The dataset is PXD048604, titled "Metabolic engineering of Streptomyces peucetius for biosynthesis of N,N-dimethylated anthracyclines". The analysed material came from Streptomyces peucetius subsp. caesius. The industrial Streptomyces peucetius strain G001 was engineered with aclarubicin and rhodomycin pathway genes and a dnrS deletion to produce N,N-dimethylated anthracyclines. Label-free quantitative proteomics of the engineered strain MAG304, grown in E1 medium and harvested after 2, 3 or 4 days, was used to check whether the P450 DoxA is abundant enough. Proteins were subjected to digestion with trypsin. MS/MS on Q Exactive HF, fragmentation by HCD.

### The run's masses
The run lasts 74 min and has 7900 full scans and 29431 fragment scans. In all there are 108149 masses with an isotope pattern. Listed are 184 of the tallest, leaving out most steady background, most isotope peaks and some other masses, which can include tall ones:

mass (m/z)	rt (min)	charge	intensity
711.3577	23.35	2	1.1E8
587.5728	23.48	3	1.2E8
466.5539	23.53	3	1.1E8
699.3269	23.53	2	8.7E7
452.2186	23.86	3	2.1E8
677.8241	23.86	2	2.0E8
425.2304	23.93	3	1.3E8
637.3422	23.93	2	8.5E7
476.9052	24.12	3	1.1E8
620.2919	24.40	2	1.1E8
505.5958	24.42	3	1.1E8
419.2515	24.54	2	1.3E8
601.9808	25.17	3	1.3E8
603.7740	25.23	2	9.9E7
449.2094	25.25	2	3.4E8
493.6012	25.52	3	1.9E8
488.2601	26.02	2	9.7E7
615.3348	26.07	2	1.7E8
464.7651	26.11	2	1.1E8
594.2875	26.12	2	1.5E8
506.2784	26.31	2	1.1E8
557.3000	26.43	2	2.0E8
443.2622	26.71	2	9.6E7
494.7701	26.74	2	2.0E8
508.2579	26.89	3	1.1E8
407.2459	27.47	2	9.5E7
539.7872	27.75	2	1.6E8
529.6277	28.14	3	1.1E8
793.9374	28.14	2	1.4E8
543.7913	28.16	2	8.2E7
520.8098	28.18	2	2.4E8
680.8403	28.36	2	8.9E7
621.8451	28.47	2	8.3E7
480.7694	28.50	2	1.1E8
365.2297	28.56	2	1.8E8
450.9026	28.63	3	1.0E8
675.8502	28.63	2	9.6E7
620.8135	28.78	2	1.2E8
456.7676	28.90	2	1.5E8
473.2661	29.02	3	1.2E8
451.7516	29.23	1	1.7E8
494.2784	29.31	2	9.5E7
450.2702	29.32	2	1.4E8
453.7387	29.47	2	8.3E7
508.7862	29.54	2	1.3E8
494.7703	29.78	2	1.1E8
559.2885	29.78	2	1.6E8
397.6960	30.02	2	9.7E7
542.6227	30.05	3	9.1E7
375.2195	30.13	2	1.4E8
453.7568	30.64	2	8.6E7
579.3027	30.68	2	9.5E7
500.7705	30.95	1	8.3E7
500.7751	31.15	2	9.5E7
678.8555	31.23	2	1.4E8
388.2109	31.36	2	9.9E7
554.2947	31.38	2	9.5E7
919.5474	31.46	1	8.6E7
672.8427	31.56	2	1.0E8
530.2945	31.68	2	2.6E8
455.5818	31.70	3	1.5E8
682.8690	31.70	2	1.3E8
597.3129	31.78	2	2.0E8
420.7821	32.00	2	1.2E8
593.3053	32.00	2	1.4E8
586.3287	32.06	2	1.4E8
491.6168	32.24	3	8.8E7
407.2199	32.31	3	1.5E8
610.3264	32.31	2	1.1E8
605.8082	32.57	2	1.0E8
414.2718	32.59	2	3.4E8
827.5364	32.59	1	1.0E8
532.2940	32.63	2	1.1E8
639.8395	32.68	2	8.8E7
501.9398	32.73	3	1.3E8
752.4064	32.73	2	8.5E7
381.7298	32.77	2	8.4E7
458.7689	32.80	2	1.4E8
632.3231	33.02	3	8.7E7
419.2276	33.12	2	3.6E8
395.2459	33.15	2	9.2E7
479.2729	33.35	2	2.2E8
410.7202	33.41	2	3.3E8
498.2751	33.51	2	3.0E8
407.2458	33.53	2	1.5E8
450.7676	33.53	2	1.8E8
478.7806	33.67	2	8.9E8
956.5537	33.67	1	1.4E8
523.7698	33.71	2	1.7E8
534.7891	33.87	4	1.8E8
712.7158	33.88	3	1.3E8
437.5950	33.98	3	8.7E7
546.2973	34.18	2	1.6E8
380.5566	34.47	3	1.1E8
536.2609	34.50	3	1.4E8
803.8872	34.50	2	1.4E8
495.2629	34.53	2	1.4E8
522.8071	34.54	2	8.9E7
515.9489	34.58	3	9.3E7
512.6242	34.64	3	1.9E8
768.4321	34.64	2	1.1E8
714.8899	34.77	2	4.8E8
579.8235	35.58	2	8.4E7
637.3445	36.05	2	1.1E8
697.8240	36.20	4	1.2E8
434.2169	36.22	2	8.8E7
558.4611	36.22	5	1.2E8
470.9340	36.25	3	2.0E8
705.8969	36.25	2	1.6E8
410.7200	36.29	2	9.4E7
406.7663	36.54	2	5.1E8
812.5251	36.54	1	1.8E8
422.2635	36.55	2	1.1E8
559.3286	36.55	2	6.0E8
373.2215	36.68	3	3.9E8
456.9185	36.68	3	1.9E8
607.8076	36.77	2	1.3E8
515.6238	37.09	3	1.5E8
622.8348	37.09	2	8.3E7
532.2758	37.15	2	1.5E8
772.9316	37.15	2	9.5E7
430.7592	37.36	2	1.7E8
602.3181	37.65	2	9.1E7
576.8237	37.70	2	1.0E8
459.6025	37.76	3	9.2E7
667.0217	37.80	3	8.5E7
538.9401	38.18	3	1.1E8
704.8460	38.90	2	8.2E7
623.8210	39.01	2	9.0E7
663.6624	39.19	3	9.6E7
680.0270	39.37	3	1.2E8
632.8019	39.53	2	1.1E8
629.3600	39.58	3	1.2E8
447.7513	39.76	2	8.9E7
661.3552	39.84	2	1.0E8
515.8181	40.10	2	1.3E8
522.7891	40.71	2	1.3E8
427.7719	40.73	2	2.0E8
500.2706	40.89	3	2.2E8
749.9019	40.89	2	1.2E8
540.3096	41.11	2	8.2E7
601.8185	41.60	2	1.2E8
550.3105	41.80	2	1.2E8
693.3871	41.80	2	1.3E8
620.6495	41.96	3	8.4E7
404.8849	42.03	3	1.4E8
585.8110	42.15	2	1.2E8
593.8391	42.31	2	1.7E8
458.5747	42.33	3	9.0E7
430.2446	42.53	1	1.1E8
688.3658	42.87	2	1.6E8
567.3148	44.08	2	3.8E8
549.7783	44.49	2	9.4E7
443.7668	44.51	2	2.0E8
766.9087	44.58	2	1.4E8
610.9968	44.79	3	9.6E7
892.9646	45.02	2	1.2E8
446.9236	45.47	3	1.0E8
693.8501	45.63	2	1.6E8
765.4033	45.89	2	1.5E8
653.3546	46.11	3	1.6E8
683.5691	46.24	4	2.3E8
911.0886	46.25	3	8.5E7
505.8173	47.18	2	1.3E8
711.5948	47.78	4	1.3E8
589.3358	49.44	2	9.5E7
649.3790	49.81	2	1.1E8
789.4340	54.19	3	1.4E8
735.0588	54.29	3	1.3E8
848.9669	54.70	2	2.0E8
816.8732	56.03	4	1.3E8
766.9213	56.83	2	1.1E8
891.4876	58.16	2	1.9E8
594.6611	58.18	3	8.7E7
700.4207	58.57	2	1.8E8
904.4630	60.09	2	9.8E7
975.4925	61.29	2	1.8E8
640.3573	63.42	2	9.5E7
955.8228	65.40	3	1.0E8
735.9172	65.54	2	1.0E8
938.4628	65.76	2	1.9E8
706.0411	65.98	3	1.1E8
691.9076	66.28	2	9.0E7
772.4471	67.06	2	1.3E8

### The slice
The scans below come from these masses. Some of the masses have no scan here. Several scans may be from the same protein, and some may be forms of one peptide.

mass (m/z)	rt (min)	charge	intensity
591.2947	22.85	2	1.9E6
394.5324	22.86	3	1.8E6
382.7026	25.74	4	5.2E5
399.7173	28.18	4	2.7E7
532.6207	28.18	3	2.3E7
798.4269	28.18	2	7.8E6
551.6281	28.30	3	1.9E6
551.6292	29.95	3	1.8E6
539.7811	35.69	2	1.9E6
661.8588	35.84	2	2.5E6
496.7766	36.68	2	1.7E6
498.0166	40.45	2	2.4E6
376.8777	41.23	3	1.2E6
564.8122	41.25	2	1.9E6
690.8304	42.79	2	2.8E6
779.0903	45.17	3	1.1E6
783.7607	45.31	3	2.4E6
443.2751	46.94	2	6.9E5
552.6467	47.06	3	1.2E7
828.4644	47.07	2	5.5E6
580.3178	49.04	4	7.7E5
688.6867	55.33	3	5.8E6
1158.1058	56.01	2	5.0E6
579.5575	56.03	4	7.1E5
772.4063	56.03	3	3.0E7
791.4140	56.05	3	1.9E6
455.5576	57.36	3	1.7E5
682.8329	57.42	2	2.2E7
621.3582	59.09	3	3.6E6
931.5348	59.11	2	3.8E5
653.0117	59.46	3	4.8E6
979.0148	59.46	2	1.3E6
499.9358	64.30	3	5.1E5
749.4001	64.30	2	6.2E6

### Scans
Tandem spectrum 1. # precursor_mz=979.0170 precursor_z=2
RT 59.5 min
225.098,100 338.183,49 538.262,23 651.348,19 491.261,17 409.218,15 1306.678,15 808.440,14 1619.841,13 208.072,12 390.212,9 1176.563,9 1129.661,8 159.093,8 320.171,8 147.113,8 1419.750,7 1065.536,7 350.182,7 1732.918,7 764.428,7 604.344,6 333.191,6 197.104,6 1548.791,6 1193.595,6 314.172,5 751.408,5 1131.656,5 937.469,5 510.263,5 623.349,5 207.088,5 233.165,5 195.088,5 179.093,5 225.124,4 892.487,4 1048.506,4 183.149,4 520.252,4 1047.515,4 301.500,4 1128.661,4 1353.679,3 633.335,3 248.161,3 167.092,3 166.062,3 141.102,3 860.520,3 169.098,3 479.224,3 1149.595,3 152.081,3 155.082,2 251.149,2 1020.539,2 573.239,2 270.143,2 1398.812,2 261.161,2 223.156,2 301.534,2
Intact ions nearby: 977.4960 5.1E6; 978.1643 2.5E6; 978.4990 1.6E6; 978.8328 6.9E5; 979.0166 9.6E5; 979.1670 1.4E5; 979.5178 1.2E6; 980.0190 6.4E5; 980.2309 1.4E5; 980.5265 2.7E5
Fragment matches: 147.113 y1 +K | 333.191 y2 +W | 390.212 y3 +G | 491.261 y4 +T | 604.344 y5 +I | 751.408 y6 +F | 808.440 y7 +G | 937.469 y8 +E | 1065.536 y9 +Q | 1193.595 y10 +Q | 1306.678 y11 +L | 1419.750 y12 +I | 1548.791 y13 +E | 1619.841 y14 +A | 1732.918 y15 +I | 225.098 b2 +SH | 338.183 b3 +I | 409.218 b4 +A | 538.262 b5 +E | 651.348 b6 +I | 764.428 b7 +L | 892.487 b8 +Q | 1020.539 b9 +Q | 1149.595 b10 +E | 1353.679 b12 +GF | 1047.515 y9-H2O | 1048.506 y9-NH3 | 1176.563 y10-NH3 | 207.088 b2-H2O | 320.171 b3-H2O | 520.252 b5-H2O | 633.335 b6-H2O | 197.104 a2 | 510.263 a5 | 623.349 a6 | 223.156 int(HI-CO) | 233.165 int(FI-CO) | 251.149 int(HI) | 261.161 int(FI) | 314.172 int(IAE) | 159.093 W immonium
Potential peptides:
1) SHIAEILQQEGFITGWK (99%)
From: Small ribosomal subunit protein uS8 (rpsH, A0ABY6IA48)

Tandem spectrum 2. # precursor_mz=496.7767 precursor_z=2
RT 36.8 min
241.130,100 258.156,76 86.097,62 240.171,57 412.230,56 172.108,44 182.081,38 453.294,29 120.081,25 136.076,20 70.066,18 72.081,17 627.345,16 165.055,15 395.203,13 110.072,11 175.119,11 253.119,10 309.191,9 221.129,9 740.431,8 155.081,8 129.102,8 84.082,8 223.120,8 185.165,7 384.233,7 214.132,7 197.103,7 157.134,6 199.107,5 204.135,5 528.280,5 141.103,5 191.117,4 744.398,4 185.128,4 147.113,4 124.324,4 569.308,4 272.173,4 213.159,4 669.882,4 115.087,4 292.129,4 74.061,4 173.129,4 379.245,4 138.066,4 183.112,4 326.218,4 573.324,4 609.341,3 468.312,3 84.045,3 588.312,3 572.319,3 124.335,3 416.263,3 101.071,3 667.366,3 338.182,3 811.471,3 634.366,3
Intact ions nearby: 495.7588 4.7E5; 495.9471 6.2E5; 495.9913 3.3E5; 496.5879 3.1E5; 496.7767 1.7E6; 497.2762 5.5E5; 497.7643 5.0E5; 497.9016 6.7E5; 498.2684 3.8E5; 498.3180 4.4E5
Fragment matches: 182.081 y1 +Y | 253.119 y2 +A | 528.280 b6 | 627.345 b7 +V | 740.431 b8 +L | 811.471 b9 +A | 191.117 b5-H2O++ | 609.341 b7-H2O | 72.081 V immonium | 84.045 E-H2O immonium | 84.082 K-NH3 immonium | 86.097 L/I immonium | 136.076 Y immonium
Potential peptides:
1) KGVGGEVLAY (60%)
2) anything else (40%)
From: Small ribosomal subunit protein uS8 (rpsH, A0ABY6IA48), if the peptide is right

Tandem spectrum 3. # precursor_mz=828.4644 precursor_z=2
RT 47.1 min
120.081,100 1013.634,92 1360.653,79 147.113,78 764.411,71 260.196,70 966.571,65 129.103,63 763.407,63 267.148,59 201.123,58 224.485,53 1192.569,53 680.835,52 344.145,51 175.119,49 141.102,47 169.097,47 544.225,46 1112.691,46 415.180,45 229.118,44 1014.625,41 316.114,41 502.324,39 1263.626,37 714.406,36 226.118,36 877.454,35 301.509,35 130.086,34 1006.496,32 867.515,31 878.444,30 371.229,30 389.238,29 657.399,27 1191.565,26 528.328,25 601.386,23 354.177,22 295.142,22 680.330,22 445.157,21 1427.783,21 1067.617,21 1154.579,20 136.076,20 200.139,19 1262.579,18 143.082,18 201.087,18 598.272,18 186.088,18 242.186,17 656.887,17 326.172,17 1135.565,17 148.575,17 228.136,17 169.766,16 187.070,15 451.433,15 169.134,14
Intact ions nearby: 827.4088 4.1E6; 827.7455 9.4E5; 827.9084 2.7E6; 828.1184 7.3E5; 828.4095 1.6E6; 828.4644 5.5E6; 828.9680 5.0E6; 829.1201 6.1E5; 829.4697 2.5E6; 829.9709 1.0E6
Fragment matches: 147.113 y1 +K | 260.196 y2 +L | 389.238 y3 +E | 502.324 y4 +L | 601.386 y5 +V | 1013.634 y9 | 1112.691 y10 +V | 656.887 y12++ +AE | 1427.783 y13 +D | 714.406 y13++ | 229.118 b2 +VE | 344.145 b3 +D | 415.180 b4 +A | 544.225 b5 +E | 129.103 y1-H2O | 130.086 y1-NH3 | 242.186 y2-H2O | 371.229 y3-H2O | 201.123 a2 | 316.114 int(EDA) | 445.157 int(EDAE)
Potential peptides:
1) VEDAEVGKNLVLELK (99%)
From: Small ribosomal subunit protein uS8 (rpsH, A0ABY6IA48)

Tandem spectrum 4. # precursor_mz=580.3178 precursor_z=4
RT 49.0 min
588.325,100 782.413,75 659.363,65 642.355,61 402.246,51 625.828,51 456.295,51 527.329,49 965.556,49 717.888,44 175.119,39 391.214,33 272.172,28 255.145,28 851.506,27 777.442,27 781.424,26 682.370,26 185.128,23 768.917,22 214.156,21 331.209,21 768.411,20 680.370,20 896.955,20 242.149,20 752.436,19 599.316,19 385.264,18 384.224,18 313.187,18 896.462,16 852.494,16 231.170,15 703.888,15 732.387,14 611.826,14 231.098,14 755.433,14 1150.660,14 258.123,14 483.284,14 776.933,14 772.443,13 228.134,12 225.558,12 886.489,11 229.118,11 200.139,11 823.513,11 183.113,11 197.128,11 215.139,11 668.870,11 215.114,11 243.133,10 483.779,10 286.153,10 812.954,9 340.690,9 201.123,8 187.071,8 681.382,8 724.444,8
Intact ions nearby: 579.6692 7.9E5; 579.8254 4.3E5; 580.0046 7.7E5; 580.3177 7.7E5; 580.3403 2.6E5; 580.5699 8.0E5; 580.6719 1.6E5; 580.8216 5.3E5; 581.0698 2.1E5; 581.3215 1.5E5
Fragment matches: 175.119 y1 +R | 272.172 y2 +P | 456.295 y4 +AL | 527.329 y5 +A | 642.355 y6 +D | 755.433 y7 +L | 599.316 y11++ | 625.828 b11++ | 682.370 b12++ +I | 717.888 b13++ +A | 782.413 b14++ +E | 896.462 b16++ +LD | 255.145 y2-NH3
Potential peptides:
1) LPVDRRPTGEEIAELDAALPR (99%)

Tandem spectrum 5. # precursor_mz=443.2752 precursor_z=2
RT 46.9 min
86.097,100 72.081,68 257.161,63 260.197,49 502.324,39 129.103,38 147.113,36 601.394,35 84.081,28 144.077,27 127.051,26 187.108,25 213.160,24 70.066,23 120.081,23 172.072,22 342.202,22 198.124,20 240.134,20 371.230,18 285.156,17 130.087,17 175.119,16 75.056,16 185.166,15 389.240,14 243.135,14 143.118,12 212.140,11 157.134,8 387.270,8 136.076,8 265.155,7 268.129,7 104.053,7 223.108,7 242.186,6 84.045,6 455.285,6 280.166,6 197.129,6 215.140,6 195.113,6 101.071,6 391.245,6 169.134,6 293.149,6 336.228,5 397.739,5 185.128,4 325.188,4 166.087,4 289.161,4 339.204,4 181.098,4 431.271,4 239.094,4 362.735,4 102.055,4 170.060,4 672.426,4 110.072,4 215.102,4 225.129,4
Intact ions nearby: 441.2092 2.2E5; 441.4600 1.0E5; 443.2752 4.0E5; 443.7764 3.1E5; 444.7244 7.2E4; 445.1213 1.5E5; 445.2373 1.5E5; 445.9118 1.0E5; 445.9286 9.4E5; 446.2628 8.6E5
Relative to scan 3, the neutral mass is about 770.38 Da lighter. The peaks in common include scan 3's y1, y2, y3, y4 and y5.
Fragment matches: 147.113 y1 +K | 260.197 y2 +L | 389.240 y3 +E | 502.324 y4 +L | 601.394 y5 +V | 172.072 b1 +(cam)-N | 285.156 b2 +L | 129.103 y1-H2O | 130.087 y1-NH3 | 242.186 y2-H2O | 371.230 y3-H2O | 268.129 b2-NH3 | 144.077 a1 | 257.161 a2 | 185.166 int(LV-CO) | 213.160 int(LV) | 215.140 int(LE-CO) | 243.135 int(LE) | 342.202 int(VLE) | 455.285 int(LVLE) | 72.081 V immonium | 84.045 E-H2O immonium | 84.081 K-NH3 immonium | 86.097 L/I immonium | 102.055 E immonium
Potential peptides:
1) (cam)-NLVLELK (90%)
From: Small ribosomal subunit protein uS8 (rpsH, A0ABY6IA48)

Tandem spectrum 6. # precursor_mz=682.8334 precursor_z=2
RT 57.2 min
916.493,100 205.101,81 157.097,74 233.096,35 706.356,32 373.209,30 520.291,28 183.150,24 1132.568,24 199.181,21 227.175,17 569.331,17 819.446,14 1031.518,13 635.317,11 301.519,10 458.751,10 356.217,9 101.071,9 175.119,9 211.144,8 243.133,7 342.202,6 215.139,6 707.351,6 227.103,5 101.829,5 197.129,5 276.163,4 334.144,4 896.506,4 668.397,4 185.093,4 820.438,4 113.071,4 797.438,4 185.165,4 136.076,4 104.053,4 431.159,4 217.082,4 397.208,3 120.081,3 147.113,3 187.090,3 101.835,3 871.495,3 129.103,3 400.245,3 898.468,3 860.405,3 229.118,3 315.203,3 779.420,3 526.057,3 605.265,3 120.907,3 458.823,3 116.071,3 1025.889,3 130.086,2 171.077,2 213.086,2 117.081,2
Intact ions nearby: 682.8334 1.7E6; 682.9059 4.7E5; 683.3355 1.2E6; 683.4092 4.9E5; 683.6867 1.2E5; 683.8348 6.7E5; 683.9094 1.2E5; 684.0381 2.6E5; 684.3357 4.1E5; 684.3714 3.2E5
Fragment matches: 175.119 y1 +R | 276.163 y2 +T | 520.291 y4 +ML | 635.317 y5 +D | 706.356 y6 +A | 819.446 y7 +I | 916.493 y8 +P | 458.751 y8++ | 1031.518 y9 +D | 1132.568 y10 +T | 233.096 b2 +TM | 334.144 b3 +T | 431.159 b4-H2O | 205.101 a2 | 183.150 int(PI-CO) | 185.093 int(DP-CO) | 197.129 int(LT-H2O) | 211.144 int(PI) | 213.086 int(DP) | 215.139 int(LT) | 217.082 int(TD) | 397.208 int(DPIA) | 104.053 M immonium
Potential peptides:
1) TMTDPIADMLTR (99%)
From: Small ribosomal subunit protein uS8 (rpsH, A0ABY6IA48)
Likely also present: LLELVEVPVPEK, 2+, precursor 682.91. Ions: 147.113 y1 | 227.175 b2 | 356.217 b3 | 373.209 y3 | 569.331 y5 | 668.397 y6 | 797.438 y7 | 896.506 y8

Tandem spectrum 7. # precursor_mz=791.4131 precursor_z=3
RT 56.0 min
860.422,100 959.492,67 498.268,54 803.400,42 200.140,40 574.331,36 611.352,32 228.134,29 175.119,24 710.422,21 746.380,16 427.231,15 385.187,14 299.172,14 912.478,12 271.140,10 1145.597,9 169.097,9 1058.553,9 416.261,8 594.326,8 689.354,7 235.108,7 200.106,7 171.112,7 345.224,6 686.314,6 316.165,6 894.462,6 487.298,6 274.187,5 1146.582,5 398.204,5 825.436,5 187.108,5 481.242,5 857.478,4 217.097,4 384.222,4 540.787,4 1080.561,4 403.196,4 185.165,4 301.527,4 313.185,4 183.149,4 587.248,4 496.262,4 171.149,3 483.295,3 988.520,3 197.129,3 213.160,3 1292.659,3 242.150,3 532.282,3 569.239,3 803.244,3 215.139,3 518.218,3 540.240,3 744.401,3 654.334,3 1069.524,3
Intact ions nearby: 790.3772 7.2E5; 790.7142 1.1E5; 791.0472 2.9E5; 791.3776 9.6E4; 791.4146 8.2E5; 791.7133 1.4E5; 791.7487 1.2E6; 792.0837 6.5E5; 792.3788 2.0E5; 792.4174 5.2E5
Fragment matches: 175.119 y1 +R | 274.187 y2 +V | 345.224 y3 +A | 416.261 y4 +A | 487.298 y5 +A | 574.331 y6 +S | 689.354 y7 +D | 746.380 y8 +G | 803.400 y9 +G | 860.422 y10 +G | 959.492 y11 +V | 1058.553 y12 +V | 1145.597 y13 +S | 1292.659 y14 +F | 228.134 b2 +(cam)-AV | 299.172 b3 +A | 427.231 b4 +Q | 498.268 b5 +A | 611.352 b6 +L | 710.422 b7 +V | 912.478 b9 +DS | 1080.561 b11 +PA | 481.242 b5-NH3 | 594.326 b6-NH3 | 894.462 b9-H2O | 200.140 a2 | 169.097 int(PA) | 171.112 int(VA) | 185.165 int(LV-CO) | 187.108 int(SV) | 213.160 int(LV) | 217.097 int(FS-H2O) | 235.108 int(FS) | 242.150 int(AAV) | 271.140 int(AQA) | 313.185 int(QAL) | 316.165 int(PAF) | 384.222 int(AQAL) | 403.196 int(SPAF)
Potential peptides:
1) (cam)-AVAQALVDSPAFSVVGGGDSAAAVR (70%)
2) anything else (30%)

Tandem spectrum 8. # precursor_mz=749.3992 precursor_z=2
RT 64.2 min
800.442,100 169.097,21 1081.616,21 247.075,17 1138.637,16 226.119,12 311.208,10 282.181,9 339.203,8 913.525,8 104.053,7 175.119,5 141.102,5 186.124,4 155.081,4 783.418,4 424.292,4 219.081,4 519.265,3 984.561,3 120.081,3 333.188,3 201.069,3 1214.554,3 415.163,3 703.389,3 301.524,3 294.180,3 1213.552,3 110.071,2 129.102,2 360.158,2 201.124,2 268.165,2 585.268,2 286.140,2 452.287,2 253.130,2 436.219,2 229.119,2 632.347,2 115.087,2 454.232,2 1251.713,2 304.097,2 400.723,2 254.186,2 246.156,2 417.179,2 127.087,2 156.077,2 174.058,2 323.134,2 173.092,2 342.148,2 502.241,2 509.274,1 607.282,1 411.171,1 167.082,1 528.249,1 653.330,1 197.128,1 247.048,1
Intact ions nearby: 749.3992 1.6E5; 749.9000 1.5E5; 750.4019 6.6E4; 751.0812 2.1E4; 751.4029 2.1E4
Fragment matches: 175.119 y1 +R | 246.156 y2 +A | 333.188 y3 +S | 519.265 y4 +W | 632.347 y5 +L | 703.389 y6 +A | 800.442 y7 +P | 400.723 y7++ | 913.525 y8 +I | 984.561 y9 +A | 1081.616 y10 +P | 1138.637 y11 +G | 1251.713 y12 +L | 247.075 b2 +MD | 360.158 b3 +L | 417.179 b4 +G | 585.268 b6 +PA | 502.241 y4-NH3 | 783.418 y7-NH3 | 342.148 b3-H2O | 219.081 a2 | 127.087 int(GP-CO) | 141.102 int(PA-CO) | 155.081 int(GP) | 169.097 int(PA) | 201.124 int(DL-CO) | 226.119 int(GPA) | 229.119 int(DL) | 268.165 int(LGP) | 282.181 int(PAI) | 286.140 int(DLG) | 339.203 int(LGPA) | 104.053 M immonium
Potential peptides:
1) MDLGPAIPALWSAR (99%)

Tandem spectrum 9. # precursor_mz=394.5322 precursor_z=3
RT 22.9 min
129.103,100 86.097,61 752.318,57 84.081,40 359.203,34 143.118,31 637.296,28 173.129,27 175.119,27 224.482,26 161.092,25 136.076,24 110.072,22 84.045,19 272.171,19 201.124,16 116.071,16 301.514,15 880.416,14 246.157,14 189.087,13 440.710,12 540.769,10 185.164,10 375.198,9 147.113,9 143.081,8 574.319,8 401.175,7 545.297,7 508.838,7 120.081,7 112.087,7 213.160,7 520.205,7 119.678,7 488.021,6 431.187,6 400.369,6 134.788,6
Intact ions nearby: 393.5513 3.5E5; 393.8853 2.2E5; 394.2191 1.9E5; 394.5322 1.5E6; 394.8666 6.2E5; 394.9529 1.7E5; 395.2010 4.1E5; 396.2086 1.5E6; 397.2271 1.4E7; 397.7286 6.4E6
Fragment matches: 175.119 y1 +R | 272.171 y2 +P | 359.203 y3 +S | 637.296 y5 +YD | 752.318 y6 +D | 880.416 y7 +K | 440.710 y7++ | 540.769 y9++ +SL | 189.087 b2 +TS | 545.297 b5 +LKD | 161.092 a2 | 173.129 int(SL-CO) | 201.124 int(SL) | 84.081 K-NH3 immonium | 86.097 L/I immonium | 112.087 R-NH3 immonium | 136.076 Y immonium
Potential peptides:
1) TSLKDYDSPR (99%)

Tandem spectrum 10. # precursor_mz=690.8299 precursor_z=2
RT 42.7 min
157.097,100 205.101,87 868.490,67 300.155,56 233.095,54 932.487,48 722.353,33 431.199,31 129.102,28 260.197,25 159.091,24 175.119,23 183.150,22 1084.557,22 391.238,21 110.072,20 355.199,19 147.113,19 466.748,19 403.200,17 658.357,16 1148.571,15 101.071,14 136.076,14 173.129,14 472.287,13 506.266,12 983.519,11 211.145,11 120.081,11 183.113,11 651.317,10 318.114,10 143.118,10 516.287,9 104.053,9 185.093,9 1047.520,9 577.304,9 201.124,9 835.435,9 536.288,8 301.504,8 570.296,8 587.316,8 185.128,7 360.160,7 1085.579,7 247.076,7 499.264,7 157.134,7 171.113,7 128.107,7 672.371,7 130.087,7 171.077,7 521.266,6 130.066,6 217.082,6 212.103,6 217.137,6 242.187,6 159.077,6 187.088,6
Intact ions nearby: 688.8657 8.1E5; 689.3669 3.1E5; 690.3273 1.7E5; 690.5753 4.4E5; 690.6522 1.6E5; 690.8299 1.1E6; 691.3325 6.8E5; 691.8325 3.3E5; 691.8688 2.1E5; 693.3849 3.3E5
Compared with scan 6, this peptide measures about 15.99 Da heavier. The peaks in common include scan 6's b2 and y1. Shifted by that mass: scan 6's y4 to 536.288, y5 to 651.317, y6 to 722.353, y7 to 835.435, y8 to 932.487.
Fragment matches: 175.119 y1 +R | 536.288 y4 +M(ox)LT | 651.317 y5 +D | 722.353 y6 +A | 835.435 y7 +I | 932.487 y8 +P | 466.748 y8++ | 1047.520 y9 +D | 1148.571 y10 +T | 233.095 b2 +TM | 472.287 y4-CH4SO | 587.316 y5-CH4SO | 658.357 y6-CH4SO | 868.490 y8-CH4SO | 983.519 y9-CH4SO | 205.101 a2 | 300.155 int(IAD) | 104.053 M immonium
Potential peptides:
1) TMTDPIADM(ox)LTR (99%)
From: Small ribosomal subunit protein uS8 (rpsH, A0ABY6IA48)

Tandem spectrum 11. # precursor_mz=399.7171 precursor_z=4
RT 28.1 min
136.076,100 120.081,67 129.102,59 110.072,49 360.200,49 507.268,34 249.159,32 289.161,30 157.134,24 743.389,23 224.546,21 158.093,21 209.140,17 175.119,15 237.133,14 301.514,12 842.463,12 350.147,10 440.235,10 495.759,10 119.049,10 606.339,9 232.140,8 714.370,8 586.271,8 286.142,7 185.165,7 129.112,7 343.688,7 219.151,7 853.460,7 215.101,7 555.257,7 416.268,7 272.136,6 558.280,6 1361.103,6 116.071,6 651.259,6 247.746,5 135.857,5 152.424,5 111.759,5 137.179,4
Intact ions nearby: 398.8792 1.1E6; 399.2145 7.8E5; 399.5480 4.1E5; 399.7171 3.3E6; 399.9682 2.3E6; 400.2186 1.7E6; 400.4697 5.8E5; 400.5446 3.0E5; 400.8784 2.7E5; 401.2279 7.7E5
Fragment matches: 175.119 y1 +R | 232.140 y2 +G | 289.161 y3 +G | 360.200 y4 +A | 507.268 y5 +F | 606.339 y6 +V | 743.389 y7 +H | 842.463 y8 +V | 853.460 b7 | 495.759 b8++ +H | 158.093 y1-NH3 | 272.136 y3-NH3 | 249.159 a2 | 209.140 int(HV-CO) | 237.133 int(HV) | 350.147 int(PDH) | 586.271 int(PDHVH) | 110.072 H immonium | 120.081 F immonium | 129.112 R immonium | 136.076 Y immonium
Potential peptides:
1) YIKPDHVHVFAGGR (99%)

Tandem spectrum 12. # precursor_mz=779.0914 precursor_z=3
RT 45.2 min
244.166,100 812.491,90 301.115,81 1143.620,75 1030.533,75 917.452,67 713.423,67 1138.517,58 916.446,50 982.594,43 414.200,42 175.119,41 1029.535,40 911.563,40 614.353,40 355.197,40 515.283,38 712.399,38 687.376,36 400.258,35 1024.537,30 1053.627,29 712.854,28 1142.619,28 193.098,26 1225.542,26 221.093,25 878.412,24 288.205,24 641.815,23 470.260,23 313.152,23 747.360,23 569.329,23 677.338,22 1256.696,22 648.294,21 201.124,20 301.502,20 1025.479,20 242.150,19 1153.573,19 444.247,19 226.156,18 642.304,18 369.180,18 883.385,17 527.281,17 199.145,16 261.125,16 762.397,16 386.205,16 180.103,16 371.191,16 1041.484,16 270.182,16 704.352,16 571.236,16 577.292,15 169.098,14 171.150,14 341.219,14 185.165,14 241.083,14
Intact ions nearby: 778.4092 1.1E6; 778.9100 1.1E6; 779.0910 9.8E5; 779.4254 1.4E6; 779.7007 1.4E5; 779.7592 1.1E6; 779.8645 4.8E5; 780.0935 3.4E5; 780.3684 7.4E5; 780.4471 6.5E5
Fragment matches: 244.166 y2 +PK | 444.247 y4 +AE | 515.283 y5 +A | 614.353 y6 +V | 713.423 y7 +V | 812.491 y8 +V | 911.563 y9 +V | 982.594 y10 +A | 1053.627 y11 +A | 400.258 b4 | 712.399 b8 | 1024.537 b12 | 1153.573 b13 +E | 577.292 b13++ | 641.815 b14++ +E | 677.338 b15++ +A | 712.854 b16++ +A | 762.397 b17++ +V | 226.156 y2-H2O | 355.197 y3-H2O | 704.352 b16-NH3++ | 242.150 int(AAV) | 270.182 int(AVV) | 313.152 int(PAGS) | 341.219 int(AAVV) | 369.180 int(AAEP) | 371.191 int(EAAV) | 571.236 int(PSGAEE)
Potential peptides:
1) KVTAPAGSPSGAEEAAVVVVAAEPK (99%)
Likely also present: GDQILINDGNVELR, 2+, precursor 778.41. Ions: 175.119 y1 | 288.205 y2 | 301.115 b3 | 414.200 b4 | 527.281 b5 | 687.376 y6 | 916.446 y8 | 1029.535 y9 | 1142.619 y10

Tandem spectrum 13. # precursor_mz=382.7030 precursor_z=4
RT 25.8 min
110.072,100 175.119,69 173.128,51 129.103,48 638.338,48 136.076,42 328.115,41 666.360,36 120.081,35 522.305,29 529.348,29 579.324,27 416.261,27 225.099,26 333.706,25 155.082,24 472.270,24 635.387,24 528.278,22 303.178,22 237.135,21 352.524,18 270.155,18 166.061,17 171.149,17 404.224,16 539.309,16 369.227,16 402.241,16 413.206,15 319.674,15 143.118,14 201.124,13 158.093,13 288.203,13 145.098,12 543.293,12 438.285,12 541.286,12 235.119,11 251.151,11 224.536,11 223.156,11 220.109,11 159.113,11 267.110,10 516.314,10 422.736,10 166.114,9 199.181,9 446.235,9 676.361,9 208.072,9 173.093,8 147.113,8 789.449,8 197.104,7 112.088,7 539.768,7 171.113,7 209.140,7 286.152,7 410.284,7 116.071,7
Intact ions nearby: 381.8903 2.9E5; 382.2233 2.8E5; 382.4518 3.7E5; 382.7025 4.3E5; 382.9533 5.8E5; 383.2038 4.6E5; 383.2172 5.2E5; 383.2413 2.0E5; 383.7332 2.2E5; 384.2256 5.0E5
Fragment matches: nothing assigned
Potential peptides: unassigned

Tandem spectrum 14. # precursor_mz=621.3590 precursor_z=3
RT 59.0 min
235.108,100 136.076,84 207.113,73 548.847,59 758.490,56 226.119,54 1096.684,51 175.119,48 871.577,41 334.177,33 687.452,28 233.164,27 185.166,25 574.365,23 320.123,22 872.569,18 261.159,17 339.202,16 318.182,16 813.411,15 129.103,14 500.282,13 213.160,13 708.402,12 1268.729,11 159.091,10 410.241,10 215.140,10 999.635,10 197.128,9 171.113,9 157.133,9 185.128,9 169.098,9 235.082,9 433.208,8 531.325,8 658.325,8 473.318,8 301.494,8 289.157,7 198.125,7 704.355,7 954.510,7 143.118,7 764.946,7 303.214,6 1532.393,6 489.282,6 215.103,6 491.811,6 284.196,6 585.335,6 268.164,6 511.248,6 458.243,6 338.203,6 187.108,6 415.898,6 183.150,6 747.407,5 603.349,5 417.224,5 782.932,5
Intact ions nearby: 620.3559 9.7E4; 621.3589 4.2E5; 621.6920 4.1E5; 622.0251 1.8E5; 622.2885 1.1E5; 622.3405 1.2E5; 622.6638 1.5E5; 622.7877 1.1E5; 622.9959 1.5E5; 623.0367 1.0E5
Fragment matches: 175.119 y1 +R | 303.214 y2 +K | 473.318 y4 +AV | 574.365 y5 +T | 687.452 y6 +L | 758.490 y7 +A | 871.577 y8 +L | 999.635 y9 +Q | 1096.684 y10 +P | 548.847 y10++ | 1268.729 y12 +GD | 708.402 y13++ +F | 764.946 y14++ +L | 235.108 b2 +YA | 334.177 b3 +V | 491.811 y9-NH3++ | 207.113 a2 | 143.118 int(AV-CO) | 157.133 int(LA-CO) | 171.113 int(AV) | 185.128 int(LA) | 185.166 int(VL-CO) | 197.128 int(LT-H2O) | 198.125 int(PQ-CO) | 213.160 int(VL) | 215.140 int(LT) | 226.119 int(PQ) | 233.164 int(LF-CO) | 261.159 int(LF) | 284.196 int(AVL) | 318.182 int(LFG) | 320.123 int(FGD) | 339.202 int(PQL) | 410.241 int(PQLA) | 433.208 int(LFGD) | 136.076 Y immonium
Potential peptides:
1) YAVLFGDPQLALTAVKR (99%)

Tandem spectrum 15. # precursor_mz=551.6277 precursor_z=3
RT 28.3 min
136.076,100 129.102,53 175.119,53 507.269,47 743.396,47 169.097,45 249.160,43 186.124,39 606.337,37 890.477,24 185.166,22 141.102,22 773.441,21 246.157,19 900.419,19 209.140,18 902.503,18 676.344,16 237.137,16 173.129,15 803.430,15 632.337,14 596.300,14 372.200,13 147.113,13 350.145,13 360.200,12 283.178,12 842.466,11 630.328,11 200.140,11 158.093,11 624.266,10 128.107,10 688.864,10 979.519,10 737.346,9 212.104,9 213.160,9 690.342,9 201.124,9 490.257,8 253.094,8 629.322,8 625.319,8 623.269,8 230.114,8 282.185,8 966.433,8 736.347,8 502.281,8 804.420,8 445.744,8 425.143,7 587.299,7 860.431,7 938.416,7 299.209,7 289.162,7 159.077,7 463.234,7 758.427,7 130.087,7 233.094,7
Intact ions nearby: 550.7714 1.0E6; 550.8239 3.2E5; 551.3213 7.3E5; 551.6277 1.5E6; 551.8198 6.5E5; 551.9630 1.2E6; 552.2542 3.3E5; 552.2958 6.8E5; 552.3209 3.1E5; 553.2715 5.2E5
Compared with scan 11, this peptide measures about 57.02 Da heavier. Shared peaks include that scan's y1, y3, y4, y5, y6, y7 and y8.
Fragment matches: 175.119 y1 +R | 289.162 y3 +GG | 360.200 y4 +A | 507.269 y5 +F | 606.337 y6 +V | 743.396 y7 +H | 372.200 y7++ | 842.466 y8 +V | 979.519 y9 +H | 596.300 y11++ +PD | 688.864 y12++ +K(cam) | 158.093 y1-NH3 | 587.299 y11-H2O++ | 249.160 a2 | 350.145 int(PDH) | 136.076 Y immonium
Potential peptides:
1) YIK(cam)PDHVHVFAGGR (70%)
2) (cam)-YIKPDHVHVFAGGR (15%)
Positional isomers that this scan does not fully resolve.

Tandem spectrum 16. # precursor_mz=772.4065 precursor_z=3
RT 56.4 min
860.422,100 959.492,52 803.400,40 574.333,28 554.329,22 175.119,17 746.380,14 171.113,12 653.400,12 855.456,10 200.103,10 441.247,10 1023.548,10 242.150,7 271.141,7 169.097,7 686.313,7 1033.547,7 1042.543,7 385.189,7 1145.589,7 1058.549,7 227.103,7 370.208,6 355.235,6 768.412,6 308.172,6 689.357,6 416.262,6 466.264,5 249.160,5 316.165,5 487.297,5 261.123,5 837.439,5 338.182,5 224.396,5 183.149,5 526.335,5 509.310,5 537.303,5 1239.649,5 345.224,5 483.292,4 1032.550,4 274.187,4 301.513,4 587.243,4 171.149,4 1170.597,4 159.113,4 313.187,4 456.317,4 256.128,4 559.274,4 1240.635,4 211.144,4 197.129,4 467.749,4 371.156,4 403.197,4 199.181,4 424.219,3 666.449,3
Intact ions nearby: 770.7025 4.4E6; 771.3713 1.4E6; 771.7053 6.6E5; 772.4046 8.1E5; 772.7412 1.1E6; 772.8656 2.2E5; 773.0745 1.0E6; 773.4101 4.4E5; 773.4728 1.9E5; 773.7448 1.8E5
Fragment matches: 175.119 y1 +R | 274.187 y2 +V | 345.224 y3 +A | 416.262 y4 +A | 487.297 y5 +A | 574.333 y6 +S | 689.357 y7 +D | 746.380 y8 +G | 803.400 y9 +G | 860.422 y10 +G | 959.492 y11 +V | 1058.549 y12 +V | 1145.589 y13 +S | 171.113 b2 +AV | 242.150 b3 +A | 370.208 b4 +Q | 441.247 b5 +A | 554.329 b6 +L | 653.400 b7 +V | 855.456 b9 +DS | 1023.548 b11 +PA | 424.219 b5-NH3 | 537.303 b6-NH3 | 837.439 b9-H2O | 526.335 a6 | 169.097 int(PA) | 200.103 int(AQ) | 256.128 int(SPA) | 271.141 int(AQA) | 313.187 int(QAL) | 316.165 int(PAF) | 371.156 int(DSPA) | 403.197 int(SPAF)
Potential peptides:
1) AVAQALVDSPAFSVVGGGDSAAAVR (99%)

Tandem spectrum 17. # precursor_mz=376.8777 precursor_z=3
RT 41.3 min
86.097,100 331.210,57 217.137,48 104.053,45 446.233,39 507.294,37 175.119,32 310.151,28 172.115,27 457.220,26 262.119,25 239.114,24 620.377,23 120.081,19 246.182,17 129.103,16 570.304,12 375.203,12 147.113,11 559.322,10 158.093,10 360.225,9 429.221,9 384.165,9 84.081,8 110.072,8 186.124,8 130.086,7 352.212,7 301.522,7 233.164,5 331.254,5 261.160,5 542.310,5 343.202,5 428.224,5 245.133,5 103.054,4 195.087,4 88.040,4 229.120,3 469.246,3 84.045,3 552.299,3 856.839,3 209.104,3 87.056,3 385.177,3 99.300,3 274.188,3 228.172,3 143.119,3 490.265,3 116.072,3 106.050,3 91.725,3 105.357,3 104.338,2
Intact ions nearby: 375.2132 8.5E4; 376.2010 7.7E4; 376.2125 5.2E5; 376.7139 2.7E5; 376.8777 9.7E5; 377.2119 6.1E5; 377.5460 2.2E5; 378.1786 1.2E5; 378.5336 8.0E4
Fragment matches: 175.119 y1 +R | 274.188 y2 +V | 331.210 y3 +G | 446.233 y4 +D | 559.322 y5 +L | 239.114 b2 +TH | 310.151 b3 +A | 457.220 b4 +F | 570.304 b5 +L | 428.224 b8++ +LDG | 158.093 y1-NH3 | 552.299 b5-H2O | 542.310 a5 | 209.104 int(HA) | 229.120 int(LD) | 233.164 int(FL-CO) | 261.160 int(FL) | 86.097 L/I immonium | 88.040 D immonium | 110.072 H immonium | 120.081 F immonium
Potential peptides:
1) THAFLLDGVR (99%)

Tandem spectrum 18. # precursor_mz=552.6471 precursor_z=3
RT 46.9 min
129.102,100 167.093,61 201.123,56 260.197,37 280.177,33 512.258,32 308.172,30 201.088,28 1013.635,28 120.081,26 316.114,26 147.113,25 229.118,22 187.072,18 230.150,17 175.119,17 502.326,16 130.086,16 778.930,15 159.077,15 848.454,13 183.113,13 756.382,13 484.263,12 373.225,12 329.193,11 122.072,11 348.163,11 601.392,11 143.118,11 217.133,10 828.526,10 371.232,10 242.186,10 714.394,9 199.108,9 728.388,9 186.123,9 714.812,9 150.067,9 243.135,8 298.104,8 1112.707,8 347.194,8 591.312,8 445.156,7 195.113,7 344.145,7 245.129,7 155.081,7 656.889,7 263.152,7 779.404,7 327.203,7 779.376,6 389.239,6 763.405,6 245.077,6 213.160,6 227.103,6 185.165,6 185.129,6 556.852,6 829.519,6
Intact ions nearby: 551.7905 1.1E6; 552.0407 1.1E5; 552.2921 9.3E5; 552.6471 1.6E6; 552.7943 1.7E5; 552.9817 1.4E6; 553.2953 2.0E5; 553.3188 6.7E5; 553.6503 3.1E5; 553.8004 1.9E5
Same neutral mass as scan 3, in a different charge state and at about the same time. The peaks in common include that scan's y1, y2, y3, y4, y5, y9, y10 and y12++.
Fragment matches: 147.113 y1 +K | 260.197 y2 +L | 389.239 y3 +E | 502.326 y4 +L | 601.392 y5 +V | 828.526 y7 +NL | 1013.635 y9 +GK | 1112.707 y10 +V | 556.852 y10++ | 656.889 y12++ +AE | 778.930 y14++ +ED | 229.118 b2 +VE | 344.145 b3 +D | 129.102 y1-H2O | 130.086 y1-NH3 | 242.186 y2-H2O | 371.232 y3-H2O | 201.123 a2 | 298.104 int(EDA-H2O) | 316.114 int(EDA) | 327.203 int(NLV) | 445.156 int(EDAE)
Potential peptides:
1) VEDAEVGKNLVLELK (99%)
From: Small ribosomal subunit protein uS8 (rpsH, A0ABY6IA48)

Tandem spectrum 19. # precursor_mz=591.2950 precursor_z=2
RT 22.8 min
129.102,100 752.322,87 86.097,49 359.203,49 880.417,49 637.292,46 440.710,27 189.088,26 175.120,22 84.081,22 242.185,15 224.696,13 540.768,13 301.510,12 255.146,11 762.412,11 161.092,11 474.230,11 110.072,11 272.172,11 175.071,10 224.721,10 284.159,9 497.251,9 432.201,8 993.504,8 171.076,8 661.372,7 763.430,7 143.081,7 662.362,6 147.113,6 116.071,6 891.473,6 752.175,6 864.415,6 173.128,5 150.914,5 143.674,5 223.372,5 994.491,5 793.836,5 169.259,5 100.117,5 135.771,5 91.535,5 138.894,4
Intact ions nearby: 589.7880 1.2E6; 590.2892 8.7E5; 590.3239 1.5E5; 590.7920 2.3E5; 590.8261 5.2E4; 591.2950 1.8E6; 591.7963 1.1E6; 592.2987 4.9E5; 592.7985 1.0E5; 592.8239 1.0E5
Same neutral mass as scan 9, at another charge and at about the same time. The peaks in common include that scan's y1, y2, y3, y5, y6, y7, y7++ and y9++.
Fragment matches: 175.120 y1 +R | 272.172 y2 +P | 359.203 y3 +S | 474.230 y4 +D | 637.292 y5 +Y | 752.322 y6 +D | 880.417 y7 +K | 440.710 y7++ | 993.504 y8 +L | 497.251 y8++ | 540.768 y9++ +S | 189.088 b2 +TS | 255.146 y2-NH3 | 432.201 y7-NH3++ | 171.076 b2-H2O | 284.159 b3-H2O | 161.092 a2 | 242.185 int(LK) | 84.081 K-NH3 immonium | 86.097 L/I immonium
Potential peptides:
1) TSLKDYDSPR (99%)

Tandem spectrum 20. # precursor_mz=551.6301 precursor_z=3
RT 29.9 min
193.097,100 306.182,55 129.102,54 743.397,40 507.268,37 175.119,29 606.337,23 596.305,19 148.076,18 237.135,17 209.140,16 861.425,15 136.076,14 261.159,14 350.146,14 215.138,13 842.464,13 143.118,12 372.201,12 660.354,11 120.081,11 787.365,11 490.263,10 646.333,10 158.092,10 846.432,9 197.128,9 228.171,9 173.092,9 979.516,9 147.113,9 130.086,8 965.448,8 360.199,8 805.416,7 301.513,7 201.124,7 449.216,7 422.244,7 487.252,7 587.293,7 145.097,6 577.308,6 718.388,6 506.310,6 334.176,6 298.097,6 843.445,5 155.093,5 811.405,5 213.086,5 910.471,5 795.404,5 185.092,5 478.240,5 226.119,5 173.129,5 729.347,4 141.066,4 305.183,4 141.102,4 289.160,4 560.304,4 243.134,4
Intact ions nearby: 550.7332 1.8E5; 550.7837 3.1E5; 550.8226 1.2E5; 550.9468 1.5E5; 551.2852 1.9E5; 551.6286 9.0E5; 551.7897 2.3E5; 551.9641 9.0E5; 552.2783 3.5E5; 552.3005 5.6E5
Relative to scan 11, this peptide measures about 57.03 Da heavier. The peaks in common include scan 11's y1, y3, y4, y5, y6, y7 and y8. Shifted by that mass: that scan's b7 to 910.471.
Fragment matches: 175.119 y1 +R | 289.160 y3 +GG | 360.199 y4 +A | 507.268 y5 +F | 606.337 y6 +V | 743.397 y7 +H | 372.201 y7++ | 842.464 y8 +V | 979.516 y9 +H | 490.263 y9++ | 596.305 y11++ +PD | 660.354 y12++ +K | 334.176 b2 +(cam)-YI | 811.405 b6 | 910.471 b7 +V | 158.092 y1-NH3 | 193.097 a1 | 306.182 a2 | 185.092 int(PD-CO) | 209.140 int(HV-CO) | 213.086 int(PD) | 237.135 int(HV) | 350.146 int(PDH) | 449.216 int(PDHV) | 478.240 int(KPDH) | 120.081 F immonium | 136.076 Y immonium
Potential peptides:
1) (cam)-YIKPDHVHVFAGGR (70%)
2) anything else (30%)

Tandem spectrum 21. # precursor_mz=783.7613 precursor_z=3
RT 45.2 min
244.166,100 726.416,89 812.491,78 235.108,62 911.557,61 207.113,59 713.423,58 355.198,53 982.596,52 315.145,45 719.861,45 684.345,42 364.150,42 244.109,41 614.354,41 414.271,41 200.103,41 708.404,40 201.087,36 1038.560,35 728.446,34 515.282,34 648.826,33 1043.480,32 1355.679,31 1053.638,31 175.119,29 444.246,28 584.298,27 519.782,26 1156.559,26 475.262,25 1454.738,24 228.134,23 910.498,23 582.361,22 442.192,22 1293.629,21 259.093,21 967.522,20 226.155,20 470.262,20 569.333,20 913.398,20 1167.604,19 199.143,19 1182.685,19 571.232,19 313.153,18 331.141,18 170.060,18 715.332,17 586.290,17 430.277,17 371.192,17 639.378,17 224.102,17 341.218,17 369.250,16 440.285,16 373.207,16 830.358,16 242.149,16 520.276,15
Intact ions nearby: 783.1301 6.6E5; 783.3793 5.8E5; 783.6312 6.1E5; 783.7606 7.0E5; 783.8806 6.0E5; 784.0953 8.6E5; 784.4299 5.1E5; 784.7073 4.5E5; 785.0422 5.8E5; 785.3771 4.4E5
Against scan 12, this peptide measures about 14.01 Da heavier. Shared peaks include scan 12's y4, y5, y6, y7, y8, y9, y10 and y11. Shifted by that mass, divided by the ion's charge: scan 12's b4 to 414.271, b8 to 726.416, b12 to 1038.560, b13 to 1167.604, b13++ to 584.298.
Fragment matches: 244.166 y2 +PK | 373.207 y3 +E | 444.246 y4 +A | 515.282 y5 +A | 614.354 y6 +V | 713.423 y7 +V | 812.491 y8 +V | 911.557 y9 +V | 982.596 y10 +A | 1053.638 y11 +A | 1182.685 y12 +E | 414.271 b4 | 582.361 b6 +PA | 639.378 b7 +G | 726.416 b8 +S | 910.498 b10 +PS | 967.522 b11 +G | 1038.560 b12 +A | 519.782 b12++ | 1167.604 b13 +E | 584.298 b13++ | 648.826 b14++ +E | 684.345 b15++ +A | 719.861 b16++ +A | 226.155 y2-H2O | 355.198 y3-H2O | 708.404 b8-H2O | 475.262 b11-H2O++ | 199.143 int(VV) | 201.087 int(AE) | 242.149 int(AAV) | 259.093 int(EE) | 313.153 int(PAGS) | 341.218 int(AAVV) | 369.250 int(AVVV) | 371.192 int(EAAV) | 442.192 int(PSGAE) | 571.232 int(PSGAEE)
Potential peptides:
1) K(me)VTAPAGSPSGAEEAAVVVVAAEPK (85%)
2) anything else (15%)

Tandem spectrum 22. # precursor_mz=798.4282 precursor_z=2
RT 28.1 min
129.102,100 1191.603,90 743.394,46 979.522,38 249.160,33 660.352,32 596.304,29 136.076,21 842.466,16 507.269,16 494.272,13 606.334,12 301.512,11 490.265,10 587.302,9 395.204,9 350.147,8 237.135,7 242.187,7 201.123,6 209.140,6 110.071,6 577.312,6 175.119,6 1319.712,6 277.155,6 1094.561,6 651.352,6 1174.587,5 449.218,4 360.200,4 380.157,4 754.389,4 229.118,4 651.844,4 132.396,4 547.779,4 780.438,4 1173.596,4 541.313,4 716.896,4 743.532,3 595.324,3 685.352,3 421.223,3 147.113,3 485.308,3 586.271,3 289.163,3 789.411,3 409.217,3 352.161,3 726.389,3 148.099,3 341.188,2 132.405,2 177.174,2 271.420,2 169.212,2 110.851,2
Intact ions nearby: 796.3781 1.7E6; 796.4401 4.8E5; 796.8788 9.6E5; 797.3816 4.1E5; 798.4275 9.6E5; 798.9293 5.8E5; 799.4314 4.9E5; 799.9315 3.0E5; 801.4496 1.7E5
Same neutral mass as scan 11, in a different charge state and at about the same time. The peaks in common include that scan's y1, y3, y4, y5, y6, y7 and y8.
Fragment matches: 175.119 y1 +R | 289.163 y3 +GG | 360.200 y4 +A | 507.269 y5 +F | 606.334 y6 +V | 743.394 y7 +H | 842.466 y8 +V | 979.522 y9 +H | 490.265 y9++ | 547.779 y10++ +D | 1191.603 y11 +P | 596.304 y11++ | 660.352 y12++ +K | 716.896 y13++ +I | 277.155 b2 +YI | 754.389 b6 | 1173.596 y11-H2O | 1174.587 y11-NH3 | 587.302 y11-H2O++ | 651.352 y12-H2O++ | 651.844 y12-NH3++ | 249.160 a2 | 209.140 int(HV-CO) | 237.135 int(HV) | 242.187 int(IK) | 350.147 int(PDH) | 352.161 int(DHV) | 449.218 int(PDHV) | 586.271 int(PDHVH) | 110.071 H immonium | 136.076 Y immonium
Potential peptides:
1) YIKPDHVHVFAGGR (99%)

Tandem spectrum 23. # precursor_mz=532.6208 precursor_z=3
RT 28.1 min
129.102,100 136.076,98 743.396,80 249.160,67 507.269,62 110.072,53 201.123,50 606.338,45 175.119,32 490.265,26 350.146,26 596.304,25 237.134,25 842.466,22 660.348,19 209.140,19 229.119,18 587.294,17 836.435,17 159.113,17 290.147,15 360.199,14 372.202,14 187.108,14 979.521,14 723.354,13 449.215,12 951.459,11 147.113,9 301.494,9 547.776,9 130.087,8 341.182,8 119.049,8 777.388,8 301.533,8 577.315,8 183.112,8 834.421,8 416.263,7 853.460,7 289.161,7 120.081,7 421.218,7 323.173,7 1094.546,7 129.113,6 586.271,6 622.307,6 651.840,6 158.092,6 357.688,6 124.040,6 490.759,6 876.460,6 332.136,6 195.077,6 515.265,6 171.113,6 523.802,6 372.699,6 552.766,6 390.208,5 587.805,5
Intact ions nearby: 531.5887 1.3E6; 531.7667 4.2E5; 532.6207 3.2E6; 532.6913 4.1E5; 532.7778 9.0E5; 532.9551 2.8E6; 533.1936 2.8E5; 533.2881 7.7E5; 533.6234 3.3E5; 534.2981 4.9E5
The same neutral mass as scan 22, in a different charge state and at about the same time. The peaks in common include scan 22's y6, y7, y8, y9, y9++, y10++, y11++ and y12++.
Fragment matches: 175.119 y1 +R | 289.161 y3 +GG | 360.199 y4 +A | 507.269 y5 +F | 606.338 y6 +V | 743.396 y7 +H | 372.202 y7++ | 842.466 y8 +V | 979.521 y9 +H | 490.265 y9++ | 1094.546 y10 +D | 547.776 y10++ | 596.304 y11++ +P | 660.348 y12++ +K | 853.460 b7 | 158.092 y1-NH3 | 587.294 y11-H2O++ | 651.840 y12-NH3++ | 836.435 b7-NH3 | 249.160 a2 | 209.140 int(HV-CO) | 237.134 int(HV) | 341.182 int(KPD) | 350.146 int(PDH) | 449.215 int(PDHV) | 586.271 int(PDHVH) | 110.072 H immonium | 120.081 F immonium | 129.113 R immonium | 136.076 Y immonium
Potential peptides:
1) YIKPDHVHVFAGGR (99%)

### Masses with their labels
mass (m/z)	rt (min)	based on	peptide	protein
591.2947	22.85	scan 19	TSLKDYDSPR	-
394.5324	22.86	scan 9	TSLKDYDSPR	-
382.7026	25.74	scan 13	unknown	-
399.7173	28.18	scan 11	YIKPDHVHVFAGGR	-
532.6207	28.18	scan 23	YIKPDHVHVFAGGR	-
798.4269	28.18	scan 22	YIKPDHVHVFAGGR	-
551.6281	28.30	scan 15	YIK(cam)PDHVHVFAGGR (site uncertain)	-
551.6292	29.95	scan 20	(cam)-YIKPDHVHVFAGGR (uncertain)	-
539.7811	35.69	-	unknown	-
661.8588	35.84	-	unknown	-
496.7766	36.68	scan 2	KGVGGEVLAY (uncertain)	rpsH, if the peptide is right
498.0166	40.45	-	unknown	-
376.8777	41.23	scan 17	THAFLLDGVR	-
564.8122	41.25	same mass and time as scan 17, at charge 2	THAFLLDGVR	-
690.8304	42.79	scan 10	TMTDPIADM(ox)LTR	rpsH
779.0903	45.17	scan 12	KVTAPAGSPSGAEEAAVVVVAAEPK	-
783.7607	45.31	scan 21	K(me)VTAPAGSPSGAEEAAVVVVAAEPK	-
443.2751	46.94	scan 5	(cam)-NLVLELK	rpsH
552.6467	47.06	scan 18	VEDAEVGKNLVLELK	rpsH
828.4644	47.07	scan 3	VEDAEVGKNLVLELK	rpsH
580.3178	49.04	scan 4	LPVDRRPTGEEIAELDAALPR	-
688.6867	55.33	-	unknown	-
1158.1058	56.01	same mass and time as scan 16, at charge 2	AVAQALVDSPAFSVVGGGDSAAAVR	-
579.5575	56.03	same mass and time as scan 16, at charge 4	AVAQALVDSPAFSVVGGGDSAAAVR	-
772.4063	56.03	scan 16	AVAQALVDSPAFSVVGGGDSAAAVR	-
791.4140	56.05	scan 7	(cam)-AVAQALVDSPAFSVVGGGDSAAAVR (uncertain)	-
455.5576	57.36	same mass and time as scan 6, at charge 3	TMTDPIADMLTR	rpsH
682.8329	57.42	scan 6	TMTDPIADMLTR	rpsH
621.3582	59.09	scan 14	YAVLFGDPQLALTAVKR	-
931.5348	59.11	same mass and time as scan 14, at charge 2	YAVLFGDPQLALTAVKR	-
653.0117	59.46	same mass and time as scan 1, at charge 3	SHIAEILQQEGFITGWK	rpsH
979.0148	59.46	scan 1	SHIAEILQQEGFITGWK	rpsH
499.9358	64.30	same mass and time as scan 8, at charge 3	MDLGPAIPALWSAR	-
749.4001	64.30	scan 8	MDLGPAIPALWSAR	-

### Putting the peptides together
- Scans 1, 3, 5, 6, 10 and 18: 4 peptides of Small ribosomal subunit protein uS8 (rpsH, A0ABY6IA48). These scans cover residues 2-13 and 34-65 of its 132 residues. Scan 2 may belong here too.